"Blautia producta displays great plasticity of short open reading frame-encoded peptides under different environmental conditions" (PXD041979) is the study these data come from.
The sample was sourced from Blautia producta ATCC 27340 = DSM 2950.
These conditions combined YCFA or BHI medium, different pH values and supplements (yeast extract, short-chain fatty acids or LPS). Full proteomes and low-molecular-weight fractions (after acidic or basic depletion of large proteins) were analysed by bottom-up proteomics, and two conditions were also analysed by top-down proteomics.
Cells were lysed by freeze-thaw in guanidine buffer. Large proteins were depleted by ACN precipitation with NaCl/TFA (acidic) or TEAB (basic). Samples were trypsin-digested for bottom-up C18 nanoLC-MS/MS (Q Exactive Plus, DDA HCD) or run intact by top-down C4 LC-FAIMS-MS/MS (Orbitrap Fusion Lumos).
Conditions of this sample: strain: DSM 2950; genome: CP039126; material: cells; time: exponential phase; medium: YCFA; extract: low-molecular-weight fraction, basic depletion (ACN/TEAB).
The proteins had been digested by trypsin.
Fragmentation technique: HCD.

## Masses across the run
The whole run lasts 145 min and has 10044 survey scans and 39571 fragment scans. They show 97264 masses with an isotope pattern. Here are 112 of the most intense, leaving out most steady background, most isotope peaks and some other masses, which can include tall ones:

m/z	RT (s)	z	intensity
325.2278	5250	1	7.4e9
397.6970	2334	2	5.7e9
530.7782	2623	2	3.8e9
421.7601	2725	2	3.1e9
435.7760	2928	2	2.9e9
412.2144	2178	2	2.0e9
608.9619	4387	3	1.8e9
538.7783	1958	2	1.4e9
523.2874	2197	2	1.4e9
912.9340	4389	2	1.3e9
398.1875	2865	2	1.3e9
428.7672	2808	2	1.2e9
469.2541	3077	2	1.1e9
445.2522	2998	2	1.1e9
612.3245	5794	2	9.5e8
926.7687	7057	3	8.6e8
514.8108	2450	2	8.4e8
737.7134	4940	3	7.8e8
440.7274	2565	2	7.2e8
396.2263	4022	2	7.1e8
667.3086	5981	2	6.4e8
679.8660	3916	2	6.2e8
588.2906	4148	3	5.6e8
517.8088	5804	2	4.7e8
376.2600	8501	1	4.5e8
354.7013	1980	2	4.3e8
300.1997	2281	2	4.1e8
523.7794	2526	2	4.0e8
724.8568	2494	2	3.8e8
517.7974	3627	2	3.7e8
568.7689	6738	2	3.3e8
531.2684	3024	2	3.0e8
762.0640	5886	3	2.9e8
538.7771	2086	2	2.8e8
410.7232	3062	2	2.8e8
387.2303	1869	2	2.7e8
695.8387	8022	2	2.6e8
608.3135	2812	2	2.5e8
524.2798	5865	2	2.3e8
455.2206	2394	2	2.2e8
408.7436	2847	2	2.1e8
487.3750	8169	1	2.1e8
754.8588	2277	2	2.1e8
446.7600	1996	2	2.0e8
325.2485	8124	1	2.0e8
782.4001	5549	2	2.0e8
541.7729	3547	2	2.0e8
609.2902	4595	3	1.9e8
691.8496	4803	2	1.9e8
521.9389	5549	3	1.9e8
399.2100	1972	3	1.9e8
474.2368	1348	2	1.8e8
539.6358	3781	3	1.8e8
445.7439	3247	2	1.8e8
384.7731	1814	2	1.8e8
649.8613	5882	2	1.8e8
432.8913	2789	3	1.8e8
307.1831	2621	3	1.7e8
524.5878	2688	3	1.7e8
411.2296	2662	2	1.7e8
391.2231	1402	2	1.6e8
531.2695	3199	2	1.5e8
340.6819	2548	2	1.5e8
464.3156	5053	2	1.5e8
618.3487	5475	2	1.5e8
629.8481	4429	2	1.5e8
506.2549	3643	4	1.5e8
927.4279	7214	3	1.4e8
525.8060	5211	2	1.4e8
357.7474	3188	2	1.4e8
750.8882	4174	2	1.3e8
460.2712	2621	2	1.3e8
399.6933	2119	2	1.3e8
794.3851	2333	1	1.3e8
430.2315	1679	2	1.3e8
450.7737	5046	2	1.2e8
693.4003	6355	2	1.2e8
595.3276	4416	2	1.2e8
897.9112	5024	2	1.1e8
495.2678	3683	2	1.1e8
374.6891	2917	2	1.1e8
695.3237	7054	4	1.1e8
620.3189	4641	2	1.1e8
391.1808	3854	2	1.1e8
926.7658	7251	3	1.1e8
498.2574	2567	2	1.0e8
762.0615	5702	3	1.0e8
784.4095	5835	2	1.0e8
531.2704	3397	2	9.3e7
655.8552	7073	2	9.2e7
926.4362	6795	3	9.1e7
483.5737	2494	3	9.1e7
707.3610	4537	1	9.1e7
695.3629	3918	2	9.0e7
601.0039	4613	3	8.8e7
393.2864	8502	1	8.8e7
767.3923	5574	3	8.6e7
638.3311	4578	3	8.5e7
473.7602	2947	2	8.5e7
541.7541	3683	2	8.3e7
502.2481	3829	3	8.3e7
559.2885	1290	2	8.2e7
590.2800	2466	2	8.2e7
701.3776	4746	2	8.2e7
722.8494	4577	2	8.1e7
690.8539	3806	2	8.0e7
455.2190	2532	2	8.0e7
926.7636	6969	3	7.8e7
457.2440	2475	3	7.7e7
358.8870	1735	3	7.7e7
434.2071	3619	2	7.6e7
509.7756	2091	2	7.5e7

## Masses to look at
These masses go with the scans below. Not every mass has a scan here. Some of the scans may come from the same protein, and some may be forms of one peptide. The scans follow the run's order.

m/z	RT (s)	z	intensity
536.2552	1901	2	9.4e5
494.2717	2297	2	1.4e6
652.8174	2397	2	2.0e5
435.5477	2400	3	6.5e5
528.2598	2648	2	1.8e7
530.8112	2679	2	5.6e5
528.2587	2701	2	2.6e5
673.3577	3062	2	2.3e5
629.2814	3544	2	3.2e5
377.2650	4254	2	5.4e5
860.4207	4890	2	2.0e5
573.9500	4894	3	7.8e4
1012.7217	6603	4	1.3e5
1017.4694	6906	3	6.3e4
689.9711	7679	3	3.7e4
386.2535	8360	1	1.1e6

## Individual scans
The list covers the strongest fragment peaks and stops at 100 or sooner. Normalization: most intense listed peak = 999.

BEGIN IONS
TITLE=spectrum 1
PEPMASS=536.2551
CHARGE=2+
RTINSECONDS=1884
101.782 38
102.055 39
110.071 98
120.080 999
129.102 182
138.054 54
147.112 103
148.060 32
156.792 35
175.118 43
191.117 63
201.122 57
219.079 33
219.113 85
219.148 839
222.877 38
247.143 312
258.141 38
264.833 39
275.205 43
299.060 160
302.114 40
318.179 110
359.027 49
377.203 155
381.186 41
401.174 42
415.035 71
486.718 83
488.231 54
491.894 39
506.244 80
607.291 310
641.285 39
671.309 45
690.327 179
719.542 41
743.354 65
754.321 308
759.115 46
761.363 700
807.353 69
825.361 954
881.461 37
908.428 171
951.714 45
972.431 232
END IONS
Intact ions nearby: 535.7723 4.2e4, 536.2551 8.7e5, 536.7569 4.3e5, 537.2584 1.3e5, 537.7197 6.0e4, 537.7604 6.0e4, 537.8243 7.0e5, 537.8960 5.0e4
Proposed sequence: VFAM[Oxidation]TETEK
Match probability: 99%
Competing matches: none close
Protein: Ubiquinone biosynthesis protein UbiE (GXM18_22975, A0ABX6JHG3)
What each peak is: 147.112 = y1+, 377.203 = y3+, 506.244 = y4+, 607.291 = y5+, 754.321 = y6+, 825.361 = y7+, 972.431 = y8+, 486.718 = y8++, 247.143 = b2+, 318.179 = b3+, 129.102 = y1-H2O+, 258.141 = y2-H2O+, 488.231 = y4-H2O+, 690.327 = y6-CH4SO+, 761.363 = y7-CH4SO+, 807.353 = y7-H2O+, 908.428 = y8-CH4SO+, 219.148 = a2+, 191.117 = internal FA-CO, 219.079 = internal AM[Oxidation], 219.113 = internal FA, 102.055 = immonium E, 120.080 = immonium F

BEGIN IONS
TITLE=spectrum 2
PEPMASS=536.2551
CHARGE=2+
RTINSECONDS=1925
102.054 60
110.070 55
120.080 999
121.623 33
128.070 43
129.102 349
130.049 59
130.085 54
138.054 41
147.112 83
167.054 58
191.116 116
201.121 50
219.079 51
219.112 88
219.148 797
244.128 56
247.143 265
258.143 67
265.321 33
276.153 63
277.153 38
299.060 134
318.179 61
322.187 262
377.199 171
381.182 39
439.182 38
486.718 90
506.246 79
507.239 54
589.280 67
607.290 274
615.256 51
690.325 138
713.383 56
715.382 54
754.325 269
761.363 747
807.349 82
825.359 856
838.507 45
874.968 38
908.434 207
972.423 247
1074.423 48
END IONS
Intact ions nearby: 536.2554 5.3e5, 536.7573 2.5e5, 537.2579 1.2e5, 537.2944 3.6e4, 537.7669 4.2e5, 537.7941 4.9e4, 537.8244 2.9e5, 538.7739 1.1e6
The same precursor as scan 1. The peaks in common include scan 1's y1+, y3+, y4+, y5+, y6+, y7+, y8+ and y8++.
Proposed sequence: VFAM[Oxidation]TETEK
Match probability: 99%
Competing matches: none close
Protein: Ubiquinone biosynthesis protein UbiE (GXM18_22975, A0ABX6JHG3)
What each peak is: 147.112 = y1+, 276.153 = y2+, 377.199 = y3+, 506.246 = y4+, 607.290 = y5+, 754.325 = y6+, 825.359 = y7+, 972.423 = y8+, 486.718 = y8++, 247.143 = b2+, 318.179 = b3+, 129.102 = y1-H2O+, 130.085 = y1-NH3+, 258.143 = y2-H2O+, 589.280 = y5-H2O+, 690.325 = y6-CH4SO+, 761.363 = y7-CH4SO+, 807.349 = y7-H2O+, 908.434 = y8-CH4SO+, 219.148 = a2+, 191.116 = internal FA-CO, 219.079 = internal AM[Oxidation], 219.112 = internal FA, 102.054 = immonium E, 120.080 = immonium F

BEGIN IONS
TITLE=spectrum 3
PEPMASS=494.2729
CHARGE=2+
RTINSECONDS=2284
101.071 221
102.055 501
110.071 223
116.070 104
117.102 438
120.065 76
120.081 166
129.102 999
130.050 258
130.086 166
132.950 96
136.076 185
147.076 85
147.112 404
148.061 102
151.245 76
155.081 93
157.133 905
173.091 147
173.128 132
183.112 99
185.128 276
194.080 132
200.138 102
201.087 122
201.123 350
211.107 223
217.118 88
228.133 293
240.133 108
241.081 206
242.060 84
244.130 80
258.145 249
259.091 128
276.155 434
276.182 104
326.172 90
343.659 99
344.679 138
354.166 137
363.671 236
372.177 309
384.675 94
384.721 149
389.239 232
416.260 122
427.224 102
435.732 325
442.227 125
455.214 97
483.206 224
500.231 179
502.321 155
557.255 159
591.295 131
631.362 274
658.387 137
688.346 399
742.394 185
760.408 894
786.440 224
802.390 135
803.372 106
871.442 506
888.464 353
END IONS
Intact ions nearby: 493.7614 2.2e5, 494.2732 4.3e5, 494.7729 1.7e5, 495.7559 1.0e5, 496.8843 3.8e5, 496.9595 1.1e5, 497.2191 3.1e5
Proposed sequence: VQEELIEK
Match probability: 99%
Competing matches: none close
Protein: Glycosyl hydrolase (GXM18_11220, A0ABX6J7F7)
What each peak is: 147.112 = y1+, 276.155 = y2+, 389.239 = y3+, 502.321 = y4+, 631.362 = y5+, 760.408 = y6+, 888.464 = y7+, 228.133 = b2+, 129.102 = y1-H2O+, 130.086 = y1-NH3+, 258.145 = y2-H2O+, 742.394 = y6-H2O+, 871.442 = y7-NH3+, 435.732 = y7-H2O++, 211.107 = b2-NH3+, 200.138 = a2+, 354.166 = internal EEL-H2O, 372.177 = internal EEL, 500.231 = internal QEEL, 101.071 = immonium Q, 102.055 = immonium E

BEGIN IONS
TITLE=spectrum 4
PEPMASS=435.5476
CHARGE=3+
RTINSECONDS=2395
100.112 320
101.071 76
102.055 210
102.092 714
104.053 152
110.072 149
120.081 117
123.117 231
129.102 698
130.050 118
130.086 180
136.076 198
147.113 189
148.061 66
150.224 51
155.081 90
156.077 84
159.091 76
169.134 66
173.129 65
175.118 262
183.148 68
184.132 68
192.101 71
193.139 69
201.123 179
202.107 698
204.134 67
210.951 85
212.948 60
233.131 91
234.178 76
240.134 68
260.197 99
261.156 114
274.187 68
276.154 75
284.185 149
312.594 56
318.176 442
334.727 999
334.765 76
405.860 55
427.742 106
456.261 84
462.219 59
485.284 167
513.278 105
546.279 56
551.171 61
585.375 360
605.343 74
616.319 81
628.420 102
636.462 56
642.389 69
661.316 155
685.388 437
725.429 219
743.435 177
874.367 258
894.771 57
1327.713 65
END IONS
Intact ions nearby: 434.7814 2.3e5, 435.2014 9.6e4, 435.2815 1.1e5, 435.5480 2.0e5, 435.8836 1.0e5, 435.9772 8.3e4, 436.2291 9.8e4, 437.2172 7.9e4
Proposed sequence: GRIEGMDDIGGGK
Match probability: 99%
Competing matches: none close
Protein: Elongation factor G (fusA, A0ABX6J9Y5)
What each peak is: 147.113 = y1+, 204.134 = y2+, 261.156 = y3+, 318.176 = y4+, 661.316 = y7+, 456.261 = b4+, 513.278 = b5+, 874.367 = b8+, 129.102 = y1-H2O+, 130.086 = y1-NH3+, 485.284 = a5+, 102.055 = immonium E, 104.053 = immonium M

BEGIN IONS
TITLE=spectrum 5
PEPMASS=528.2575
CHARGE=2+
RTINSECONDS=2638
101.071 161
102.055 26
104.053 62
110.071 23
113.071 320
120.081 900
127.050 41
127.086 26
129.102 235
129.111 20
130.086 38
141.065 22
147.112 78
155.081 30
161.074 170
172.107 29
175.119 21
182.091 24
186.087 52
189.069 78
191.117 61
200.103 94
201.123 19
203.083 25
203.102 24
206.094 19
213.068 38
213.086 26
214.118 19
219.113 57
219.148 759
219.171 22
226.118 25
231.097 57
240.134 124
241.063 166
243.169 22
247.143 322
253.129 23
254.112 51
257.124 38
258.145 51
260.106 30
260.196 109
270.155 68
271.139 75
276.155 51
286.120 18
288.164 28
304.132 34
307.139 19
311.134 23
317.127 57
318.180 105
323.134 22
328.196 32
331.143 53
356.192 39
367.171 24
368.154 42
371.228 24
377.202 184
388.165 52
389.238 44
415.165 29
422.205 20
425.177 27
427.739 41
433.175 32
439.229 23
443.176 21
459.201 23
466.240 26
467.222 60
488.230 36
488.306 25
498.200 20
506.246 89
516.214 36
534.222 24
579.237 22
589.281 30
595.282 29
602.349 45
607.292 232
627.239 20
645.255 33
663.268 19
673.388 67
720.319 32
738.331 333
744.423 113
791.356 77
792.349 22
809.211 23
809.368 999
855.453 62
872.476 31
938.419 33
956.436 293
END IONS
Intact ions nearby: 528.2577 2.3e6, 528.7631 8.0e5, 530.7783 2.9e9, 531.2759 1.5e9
Compared with scan 1, this peptide measures about 16.00 Da lighter. Shared peaks include that scan's b2+, b3+, y1+, y3+, y4+ and y5+. Moved by the same mass: that scan's y6+ to 738.331, y7+ to 809.368, y8+ to 956.436.
Proposed sequence: VFAMTETEK
Match probability: 99%
Competing matches: none close
Protein: Ubiquinone biosynthesis protein UbiE (GXM18_22975, A0ABX6JHG3)
What each peak is: 147.112 = y1+, 276.155 = y2+, 377.202 = y3+, 506.246 = y4+, 607.292 = y5+, 738.331 = y6+, 809.368 = y7+, 956.436 = y8+, 247.143 = b2+, 318.180 = b3+, 129.102 = y1-H2O+, 130.086 = y1-NH3+, 258.145 = y2-H2O+, 488.230 = y4-H2O+, 589.281 = y5-H2O+, 720.319 = y6-H2O+, 791.356 = y7-H2O+, 792.349 = y7-NH3+, 938.419 = y8-H2O+, 219.148 = a2+, 191.117 = internal FA-CO, 203.083 = internal AM, 203.102 = internal TE-CO, 213.086 = internal TE-H2O, 219.113 = internal FA, 231.097 = internal TE, 286.120 = internal AMT-H2O, 304.132 = internal AMT, 433.175 = internal AMTE, 102.055 = immonium E, 104.053 = immonium M, 120.081 = immonium F

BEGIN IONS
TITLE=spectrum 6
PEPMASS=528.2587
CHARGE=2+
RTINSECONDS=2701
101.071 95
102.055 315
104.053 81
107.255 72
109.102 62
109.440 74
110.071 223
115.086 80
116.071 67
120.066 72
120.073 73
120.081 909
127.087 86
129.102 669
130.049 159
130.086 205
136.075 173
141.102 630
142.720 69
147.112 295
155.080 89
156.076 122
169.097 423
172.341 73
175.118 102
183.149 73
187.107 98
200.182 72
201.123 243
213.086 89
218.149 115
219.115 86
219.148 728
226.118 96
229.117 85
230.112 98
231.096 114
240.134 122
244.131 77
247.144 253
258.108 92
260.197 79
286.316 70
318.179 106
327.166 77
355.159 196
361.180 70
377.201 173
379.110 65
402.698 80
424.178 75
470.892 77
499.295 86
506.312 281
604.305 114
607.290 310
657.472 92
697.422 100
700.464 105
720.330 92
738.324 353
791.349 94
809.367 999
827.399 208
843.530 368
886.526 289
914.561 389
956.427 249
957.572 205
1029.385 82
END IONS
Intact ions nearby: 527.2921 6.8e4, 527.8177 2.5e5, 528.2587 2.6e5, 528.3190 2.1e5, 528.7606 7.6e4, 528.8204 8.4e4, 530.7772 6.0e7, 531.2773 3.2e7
Same precursor as scan 5. Shared peaks include scan 5's b2+, b3+, y1+, y3+, y5+, y6+, y7+ and y8+.
Proposed sequence: VFAMTETEK
Match probability: 99%
Competing matches: none close
Protein: Ubiquinone biosynthesis protein UbiE (GXM18_22975, A0ABX6JHG3)
What each peak is: 147.112 = y1+, 377.201 = y3+, 607.290 = y5+, 738.324 = y6+, 809.367 = y7+, 956.427 = y8+, 247.144 = b2+, 318.179 = b3+, 129.102 = y1-H2O+, 130.086 = y1-NH3+, 791.349 = y7-H2O+, 219.148 = a2+, 102.055 = immonium E, 104.053 = immonium M, 120.081 = immonium F

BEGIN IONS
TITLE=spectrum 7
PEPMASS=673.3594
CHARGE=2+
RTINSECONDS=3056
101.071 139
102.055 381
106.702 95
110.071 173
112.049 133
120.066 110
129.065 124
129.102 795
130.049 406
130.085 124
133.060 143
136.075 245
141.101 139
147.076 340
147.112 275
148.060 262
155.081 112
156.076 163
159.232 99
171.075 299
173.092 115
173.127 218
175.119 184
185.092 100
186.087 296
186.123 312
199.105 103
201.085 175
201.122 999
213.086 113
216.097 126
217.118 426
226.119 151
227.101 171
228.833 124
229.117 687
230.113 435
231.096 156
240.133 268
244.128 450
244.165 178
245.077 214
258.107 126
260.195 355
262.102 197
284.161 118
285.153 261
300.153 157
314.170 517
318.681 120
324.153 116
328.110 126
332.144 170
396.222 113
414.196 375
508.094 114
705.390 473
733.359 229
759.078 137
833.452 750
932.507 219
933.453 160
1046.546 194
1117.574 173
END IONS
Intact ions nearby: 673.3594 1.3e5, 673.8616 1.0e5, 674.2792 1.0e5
Proposed sequence: VEANVGAPQVAYK
Match probability: 90%
Competing matches: none close
Protein: Elongation factor G (fusA, A0ABX6J9Y5)
What each peak is: 147.112 = y1+, 705.390 = y6+, 833.452 = y8+, 932.507 = y9+, 1046.546 = y10+, 1117.574 = y11+, 229.117 = b2+, 300.153 = b3+, 414.196 = b4+, 129.102 = y1-H2O+, 130.085 = y1-NH3+, 201.122 = a2+, 226.119 = internal GAP, 285.153 = internal ANV, 396.222 = internal APQV, 101.071 = immonium Q, 102.055 = immonium E, 136.075 = immonium Y

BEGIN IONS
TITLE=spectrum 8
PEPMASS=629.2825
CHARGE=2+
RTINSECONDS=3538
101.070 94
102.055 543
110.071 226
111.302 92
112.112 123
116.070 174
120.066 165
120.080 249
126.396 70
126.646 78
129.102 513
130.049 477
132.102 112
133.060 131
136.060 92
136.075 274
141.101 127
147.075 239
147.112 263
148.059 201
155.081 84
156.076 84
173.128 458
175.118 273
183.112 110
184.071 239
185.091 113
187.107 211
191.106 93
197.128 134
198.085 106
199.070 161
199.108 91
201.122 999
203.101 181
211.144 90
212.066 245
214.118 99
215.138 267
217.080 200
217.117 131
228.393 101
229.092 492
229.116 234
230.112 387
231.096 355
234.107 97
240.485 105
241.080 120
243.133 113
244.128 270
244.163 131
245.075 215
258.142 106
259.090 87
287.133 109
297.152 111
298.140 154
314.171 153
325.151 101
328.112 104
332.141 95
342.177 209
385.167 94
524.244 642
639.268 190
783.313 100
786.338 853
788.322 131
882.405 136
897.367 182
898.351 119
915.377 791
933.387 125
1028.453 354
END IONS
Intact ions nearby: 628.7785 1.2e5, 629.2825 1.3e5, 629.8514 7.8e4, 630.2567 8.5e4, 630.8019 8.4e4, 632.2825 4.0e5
Proposed sequence: NNLEFDGYER selected as M+1
Match probability: 99%
Competing matches: none close
Protein: ribose-phosphate diphosphokinase (GXM18_17310, A0ABX6JE95)
What each peak is: 175.118 = y1+, 524.244 = y4+, 639.268 = y5+, 786.338 = y6+, 915.377 = y7+, 1028.453 = y8+, 229.092 = b2+, 342.177 = b3+, 287.133 = y2-NH3+, 897.367 = y7-H2O+, 898.351 = y7-NH3+, 212.066 = b2-NH3+, 325.151 = b3-NH3+, 102.055 = immonium E, 120.080 = immonium F, 136.075 = immonium Y

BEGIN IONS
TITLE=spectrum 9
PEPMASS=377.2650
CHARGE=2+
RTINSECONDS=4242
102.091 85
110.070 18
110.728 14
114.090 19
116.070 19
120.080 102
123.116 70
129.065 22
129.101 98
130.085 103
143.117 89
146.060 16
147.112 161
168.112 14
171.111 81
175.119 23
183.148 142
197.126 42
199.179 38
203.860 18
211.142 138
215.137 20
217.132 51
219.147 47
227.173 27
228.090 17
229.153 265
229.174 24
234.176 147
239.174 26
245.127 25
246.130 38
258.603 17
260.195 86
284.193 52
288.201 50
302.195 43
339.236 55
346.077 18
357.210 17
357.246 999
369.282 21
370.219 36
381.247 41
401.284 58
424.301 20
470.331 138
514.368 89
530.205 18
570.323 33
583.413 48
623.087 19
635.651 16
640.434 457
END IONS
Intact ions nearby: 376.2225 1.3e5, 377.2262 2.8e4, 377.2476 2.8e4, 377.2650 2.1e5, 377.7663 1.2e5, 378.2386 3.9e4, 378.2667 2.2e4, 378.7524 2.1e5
Proposed sequence: LGIIPLK
Match probability: 99%
Competing matches: none close
Protein: ribose-phosphate diphosphokinase (GXM18_17310, A0ABX6JE95)
What each peak is: 147.112 = y1+, 260.195 = y2+, 357.246 = y3+, 470.331 = y4+, 583.413 = y5+, 640.434 = y6+, 171.111 = b2+, 284.193 = b3+, 129.101 = y1-H2O+, 130.085 = y1-NH3+, 339.236 = y3-H2O+, 143.117 = a2+, 183.148 = internal IP-CO, 199.179 = internal II-CO, 211.142 = internal IP, 227.173 = internal II, 381.247 = internal GIIP

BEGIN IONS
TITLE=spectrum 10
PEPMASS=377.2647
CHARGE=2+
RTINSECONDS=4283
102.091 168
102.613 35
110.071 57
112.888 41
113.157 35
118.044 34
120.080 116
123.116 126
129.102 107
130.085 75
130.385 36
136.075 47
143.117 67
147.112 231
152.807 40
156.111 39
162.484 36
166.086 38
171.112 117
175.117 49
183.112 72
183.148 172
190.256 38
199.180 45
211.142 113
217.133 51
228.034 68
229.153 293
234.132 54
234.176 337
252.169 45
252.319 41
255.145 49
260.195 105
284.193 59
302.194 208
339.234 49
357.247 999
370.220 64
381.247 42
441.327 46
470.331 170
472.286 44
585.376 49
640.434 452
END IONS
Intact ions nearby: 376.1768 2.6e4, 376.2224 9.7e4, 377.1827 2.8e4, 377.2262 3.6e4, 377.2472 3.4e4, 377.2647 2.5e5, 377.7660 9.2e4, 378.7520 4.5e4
The same precursor as scan 9. Shared peaks include scan 9's b2+, b3+, y1+, y2+, y3+, y4+ and y6+.
Proposed sequence: LGIIPLK
Match probability: 99%
Competing matches: none close
Protein: ribose-phosphate diphosphokinase (GXM18_17310, A0ABX6JE95)
What each peak is: 147.112 = y1+, 260.195 = y2+, 357.247 = y3+, 470.331 = y4+, 640.434 = y6+, 171.112 = b2+, 284.193 = b3+, 129.102 = y1-H2O+, 130.085 = y1-NH3+, 339.234 = y3-H2O+, 143.117 = a2+, 183.148 = internal IP-CO, 211.142 = internal IP, 381.247 = internal GIIP

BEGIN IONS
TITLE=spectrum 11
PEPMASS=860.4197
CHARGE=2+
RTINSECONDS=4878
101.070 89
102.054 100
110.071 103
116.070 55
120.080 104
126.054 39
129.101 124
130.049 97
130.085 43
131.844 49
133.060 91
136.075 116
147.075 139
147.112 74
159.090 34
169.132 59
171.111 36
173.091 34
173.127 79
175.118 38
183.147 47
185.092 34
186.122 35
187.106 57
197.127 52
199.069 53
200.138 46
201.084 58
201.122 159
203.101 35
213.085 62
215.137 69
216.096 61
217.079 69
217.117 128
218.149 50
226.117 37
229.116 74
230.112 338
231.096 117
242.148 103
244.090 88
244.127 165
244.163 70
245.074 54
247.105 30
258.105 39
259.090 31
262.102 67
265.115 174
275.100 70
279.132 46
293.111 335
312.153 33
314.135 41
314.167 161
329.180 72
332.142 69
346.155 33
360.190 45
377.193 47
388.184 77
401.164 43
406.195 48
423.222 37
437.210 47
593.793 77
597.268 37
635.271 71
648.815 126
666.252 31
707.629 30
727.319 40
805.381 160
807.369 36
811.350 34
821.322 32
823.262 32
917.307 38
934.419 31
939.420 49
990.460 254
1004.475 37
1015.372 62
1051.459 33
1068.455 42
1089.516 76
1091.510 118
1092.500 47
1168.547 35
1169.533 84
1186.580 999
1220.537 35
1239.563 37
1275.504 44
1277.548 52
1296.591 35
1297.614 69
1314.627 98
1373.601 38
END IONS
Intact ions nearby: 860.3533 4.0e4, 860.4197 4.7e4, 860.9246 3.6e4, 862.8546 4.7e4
Proposed sequence: EYIQPVGQGIEEAMR
Match probability: 99%
Competing matches: none close
Protein: Elongation factor G (fusA, A0ABX6J9Y5)
What each peak is: 175.118 = y1+, 377.193 = y3+, 635.271 = y5+, 805.381 = y7+, 990.460 = y9+, 1186.580 = y11+, 593.793 = y11++, 1314.627 = y12+, 293.111 = b2+, 406.195 = b3+, 1297.614 = y12-NH3+, 648.815 = y12-H2O++, 275.100 = b2-H2O+, 388.184 = b3-H2O+, 102.054 = a1+, 265.115 = a2+, 101.070 = immonium Q, 136.075 = immonium Y

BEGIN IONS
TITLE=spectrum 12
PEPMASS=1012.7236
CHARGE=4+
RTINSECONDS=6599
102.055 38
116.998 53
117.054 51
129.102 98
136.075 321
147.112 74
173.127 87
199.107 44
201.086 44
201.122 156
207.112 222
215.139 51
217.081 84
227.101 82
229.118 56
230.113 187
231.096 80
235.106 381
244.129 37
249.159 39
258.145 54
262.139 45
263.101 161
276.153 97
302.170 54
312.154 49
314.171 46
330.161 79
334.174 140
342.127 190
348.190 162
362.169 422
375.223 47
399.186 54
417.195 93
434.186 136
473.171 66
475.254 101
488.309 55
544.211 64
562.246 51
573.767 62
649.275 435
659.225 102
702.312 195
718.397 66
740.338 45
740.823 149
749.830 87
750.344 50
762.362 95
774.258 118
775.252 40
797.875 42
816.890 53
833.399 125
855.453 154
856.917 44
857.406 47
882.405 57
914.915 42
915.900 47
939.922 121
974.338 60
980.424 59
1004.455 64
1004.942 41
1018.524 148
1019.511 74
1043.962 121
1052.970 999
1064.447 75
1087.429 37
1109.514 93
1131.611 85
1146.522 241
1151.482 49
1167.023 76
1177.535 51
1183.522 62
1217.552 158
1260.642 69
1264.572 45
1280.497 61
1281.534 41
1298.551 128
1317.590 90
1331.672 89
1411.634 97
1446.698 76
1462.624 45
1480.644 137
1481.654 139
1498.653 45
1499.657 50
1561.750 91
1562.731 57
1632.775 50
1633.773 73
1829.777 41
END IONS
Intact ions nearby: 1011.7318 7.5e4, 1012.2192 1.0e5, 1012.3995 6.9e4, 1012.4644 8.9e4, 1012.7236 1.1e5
Proposed sequence: AYIYNDEKGEDISITDIPEDMADDAELYHTELVEK selected as M+3
Match probability: 99%
Competing matches: none close
Protein: Elongation factor G (fusA, A0ABX6J9Y5)
What each peak is: 147.112 = y1+, 276.153 = y2+, 375.223 = y3+, 488.309 = y4+, 718.397 = y6+, 855.453 = y7+, 1018.524 = y8+, 1131.611 = y9+, 1260.642 = y10+, 1331.672 = y11+, 1446.698 = y12+, 1561.750 = y13+, 1632.775 = y14+, 816.890 = y14++, 882.405 = y15++, 939.922 = y16++, 1004.455 = y17++, 1052.970 = y18++, 702.312 = y18+++, 1109.514 = y19++, 1167.023 = y20++, 1217.552 = y21++, 1317.590 = y23++, 235.106 = b2+, 348.190 = b3+, 740.338 = b6+, 1183.522 = b10+, 1298.551 = b11+, 1411.634 = b12+, 1498.653 = b13+, 749.830 = b13++, 856.917 = b15++, 129.102 = y1-H2O+, 258.145 = y2-H2O+, 1043.962 = y18-H2O++, 980.424 = b8-NH3+, 1281.534 = b11-NH3+, 1480.644 = b13-H2O+, 1481.654 = b13-NH3+, 740.823 = b13-H2O++, 797.875 = b14-NH3++, 207.112 = a2+, 173.127 = internal IS-CO, 199.107 = internal PE-CO, 201.086 = internal AE, 201.122 = internal IS, 215.139 = internal IT, 217.081 = internal TD, 227.101 = internal PE, 229.118 = internal DI, 231.096 = internal TE, 302.170 = internal SIT, 314.171 = internal AEL, 342.127 = internal PED, 417.195 = internal SITD, 473.171 = internal PEDM, 102.055 = immonium E, 136.075 = immonium Y, 1499.657 = b13+ isotope, 1633.773 = y14+ isotope

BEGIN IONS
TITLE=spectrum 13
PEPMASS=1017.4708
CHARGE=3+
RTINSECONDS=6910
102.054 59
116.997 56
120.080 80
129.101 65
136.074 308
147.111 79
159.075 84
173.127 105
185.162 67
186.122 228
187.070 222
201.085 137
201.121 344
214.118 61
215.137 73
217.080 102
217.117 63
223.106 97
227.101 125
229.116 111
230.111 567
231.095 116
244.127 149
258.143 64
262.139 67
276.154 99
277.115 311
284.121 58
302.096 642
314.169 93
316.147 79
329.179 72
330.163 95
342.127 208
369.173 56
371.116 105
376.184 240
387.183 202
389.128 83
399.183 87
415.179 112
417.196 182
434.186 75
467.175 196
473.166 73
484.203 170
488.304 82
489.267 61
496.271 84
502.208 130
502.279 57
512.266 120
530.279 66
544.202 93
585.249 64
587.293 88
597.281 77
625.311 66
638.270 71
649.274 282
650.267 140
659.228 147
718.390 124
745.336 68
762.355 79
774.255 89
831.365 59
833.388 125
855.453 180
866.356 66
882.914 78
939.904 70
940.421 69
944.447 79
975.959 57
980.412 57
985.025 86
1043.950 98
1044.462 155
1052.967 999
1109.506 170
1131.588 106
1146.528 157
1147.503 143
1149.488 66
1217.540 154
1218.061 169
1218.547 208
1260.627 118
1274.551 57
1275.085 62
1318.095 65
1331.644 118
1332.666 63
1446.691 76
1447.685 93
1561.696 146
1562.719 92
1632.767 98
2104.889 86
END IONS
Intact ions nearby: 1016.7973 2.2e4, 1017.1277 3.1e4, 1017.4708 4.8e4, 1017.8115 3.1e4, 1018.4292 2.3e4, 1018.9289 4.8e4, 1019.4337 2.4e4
Proposed sequence: GEDISITDIPEDMADDAELYHTELVEK selected as M+2
Match probability: 99%
Competing matches: none close
Protein: Elongation factor G (fusA, A0ABX6J9Y5)
What each peak is: 147.111 = y1+, 276.154 = y2+, 488.304 = y4+, 718.390 = y6+, 855.453 = y7+, 1131.588 = y9+, 1260.627 = y10+, 1446.691 = y12+, 1632.767 = y14+, 939.904 = y16++, 1052.967 = y18++, 1109.506 = y19++, 1217.540 = y21++, 187.070 = b2+, 302.096 = b3+, 415.179 = b4+, 502.208 = b5+, 831.365 = b8+, 944.447 = b9+, 129.101 = y1-H2O+, 258.143 = y2-H2O+, 1043.950 = y18-H2O++, 1044.462 = y18-NH3++, 484.203 = b5-H2O+, 597.281 = b6-H2O+, 159.075 = a2+, 387.183 = a4+, 314.169 = internal AEL, 316.147 = internal DIS, 330.163 = internal ITD, 342.127 = internal PED, 417.196 = internal SITD, 473.166 = internal PEDM, 544.202 = internal PEDMA, 659.228 = internal PEDMAD, 102.054 = immonium E, 136.074 = immonium Y, 1447.685 = y12+ isotope

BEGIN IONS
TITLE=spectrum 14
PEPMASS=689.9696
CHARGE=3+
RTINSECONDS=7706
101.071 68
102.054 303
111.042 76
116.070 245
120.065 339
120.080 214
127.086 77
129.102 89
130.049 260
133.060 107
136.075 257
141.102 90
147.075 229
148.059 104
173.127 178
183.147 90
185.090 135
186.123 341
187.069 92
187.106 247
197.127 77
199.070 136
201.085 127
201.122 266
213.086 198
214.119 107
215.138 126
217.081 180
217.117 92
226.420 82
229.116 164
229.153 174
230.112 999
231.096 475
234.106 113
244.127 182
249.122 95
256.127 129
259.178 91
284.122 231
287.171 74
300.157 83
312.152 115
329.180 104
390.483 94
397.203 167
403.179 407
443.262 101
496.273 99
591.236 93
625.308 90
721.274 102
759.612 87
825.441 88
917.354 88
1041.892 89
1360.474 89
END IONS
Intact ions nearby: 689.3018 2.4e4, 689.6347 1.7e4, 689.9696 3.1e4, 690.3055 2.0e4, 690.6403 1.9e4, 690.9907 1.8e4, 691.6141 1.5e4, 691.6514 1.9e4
Proposed sequence: not identified

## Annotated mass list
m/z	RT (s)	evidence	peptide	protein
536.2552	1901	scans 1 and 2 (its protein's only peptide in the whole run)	VFAM[Oxidation]TETEK	Ubiquinone biosynthesis protein UbiE (A0ABX6JHG3) (rests on one peptide)
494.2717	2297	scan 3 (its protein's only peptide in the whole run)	VQEELIEK	Glycosyl hydrolase (A0ABX6J7F7) (rests on one peptide)
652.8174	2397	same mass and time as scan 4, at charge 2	GRIEGMDDIGGGK	fusA
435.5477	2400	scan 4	GRIEGMDDIGGGK	fusA
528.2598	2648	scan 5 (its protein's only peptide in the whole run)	VFAMTETEK	Ubiquinone biosynthesis protein UbiE (A0ABX6JHG3) (rests on one peptide)
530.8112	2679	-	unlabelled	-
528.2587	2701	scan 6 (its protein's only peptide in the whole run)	VFAMTETEK	Ubiquinone biosynthesis protein UbiE (A0ABX6JHG3) (rests on one peptide)
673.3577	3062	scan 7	VEANVGAPQVAYK	fusA
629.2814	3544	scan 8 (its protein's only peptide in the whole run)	NNLEFDGYER selected as M+1	ribose-phosphate diphosphokinase (A0ABX6JE95) (rests on one peptide)
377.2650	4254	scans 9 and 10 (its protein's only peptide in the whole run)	LGIIPLK	ribose-phosphate diphosphokinase (A0ABX6JE95) (rests on one peptide)
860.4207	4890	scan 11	EYIQPVGQGIEEAMR	fusA
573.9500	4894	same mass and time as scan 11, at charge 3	EYIQPVGQGIEEAMR	fusA
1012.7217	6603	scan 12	AYIYNDEKGEDISITDIPEDMADDAELYHTELVEK selected as M+3	fusA
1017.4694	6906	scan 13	GEDISITDIPEDMADDAELYHTELVEK selected as M+2	fusA
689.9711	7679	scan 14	unlabelled	-
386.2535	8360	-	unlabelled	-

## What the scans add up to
- Scans 4, 7, 11, 12 and 13: 5 peptides of Elongation factor G (fusA, A0ABX6J9Y5). These scans cover residues 196-230, 482-494, 549-563 and 641-653 of its 706 residues.
- Scans 8, 9 and 10: 2 peptides of ribose-phosphate diphosphokinase (GXM18_17310, A0ABX6JE95). These scans cover residues 17-23 and 49-58 of its 397 residues.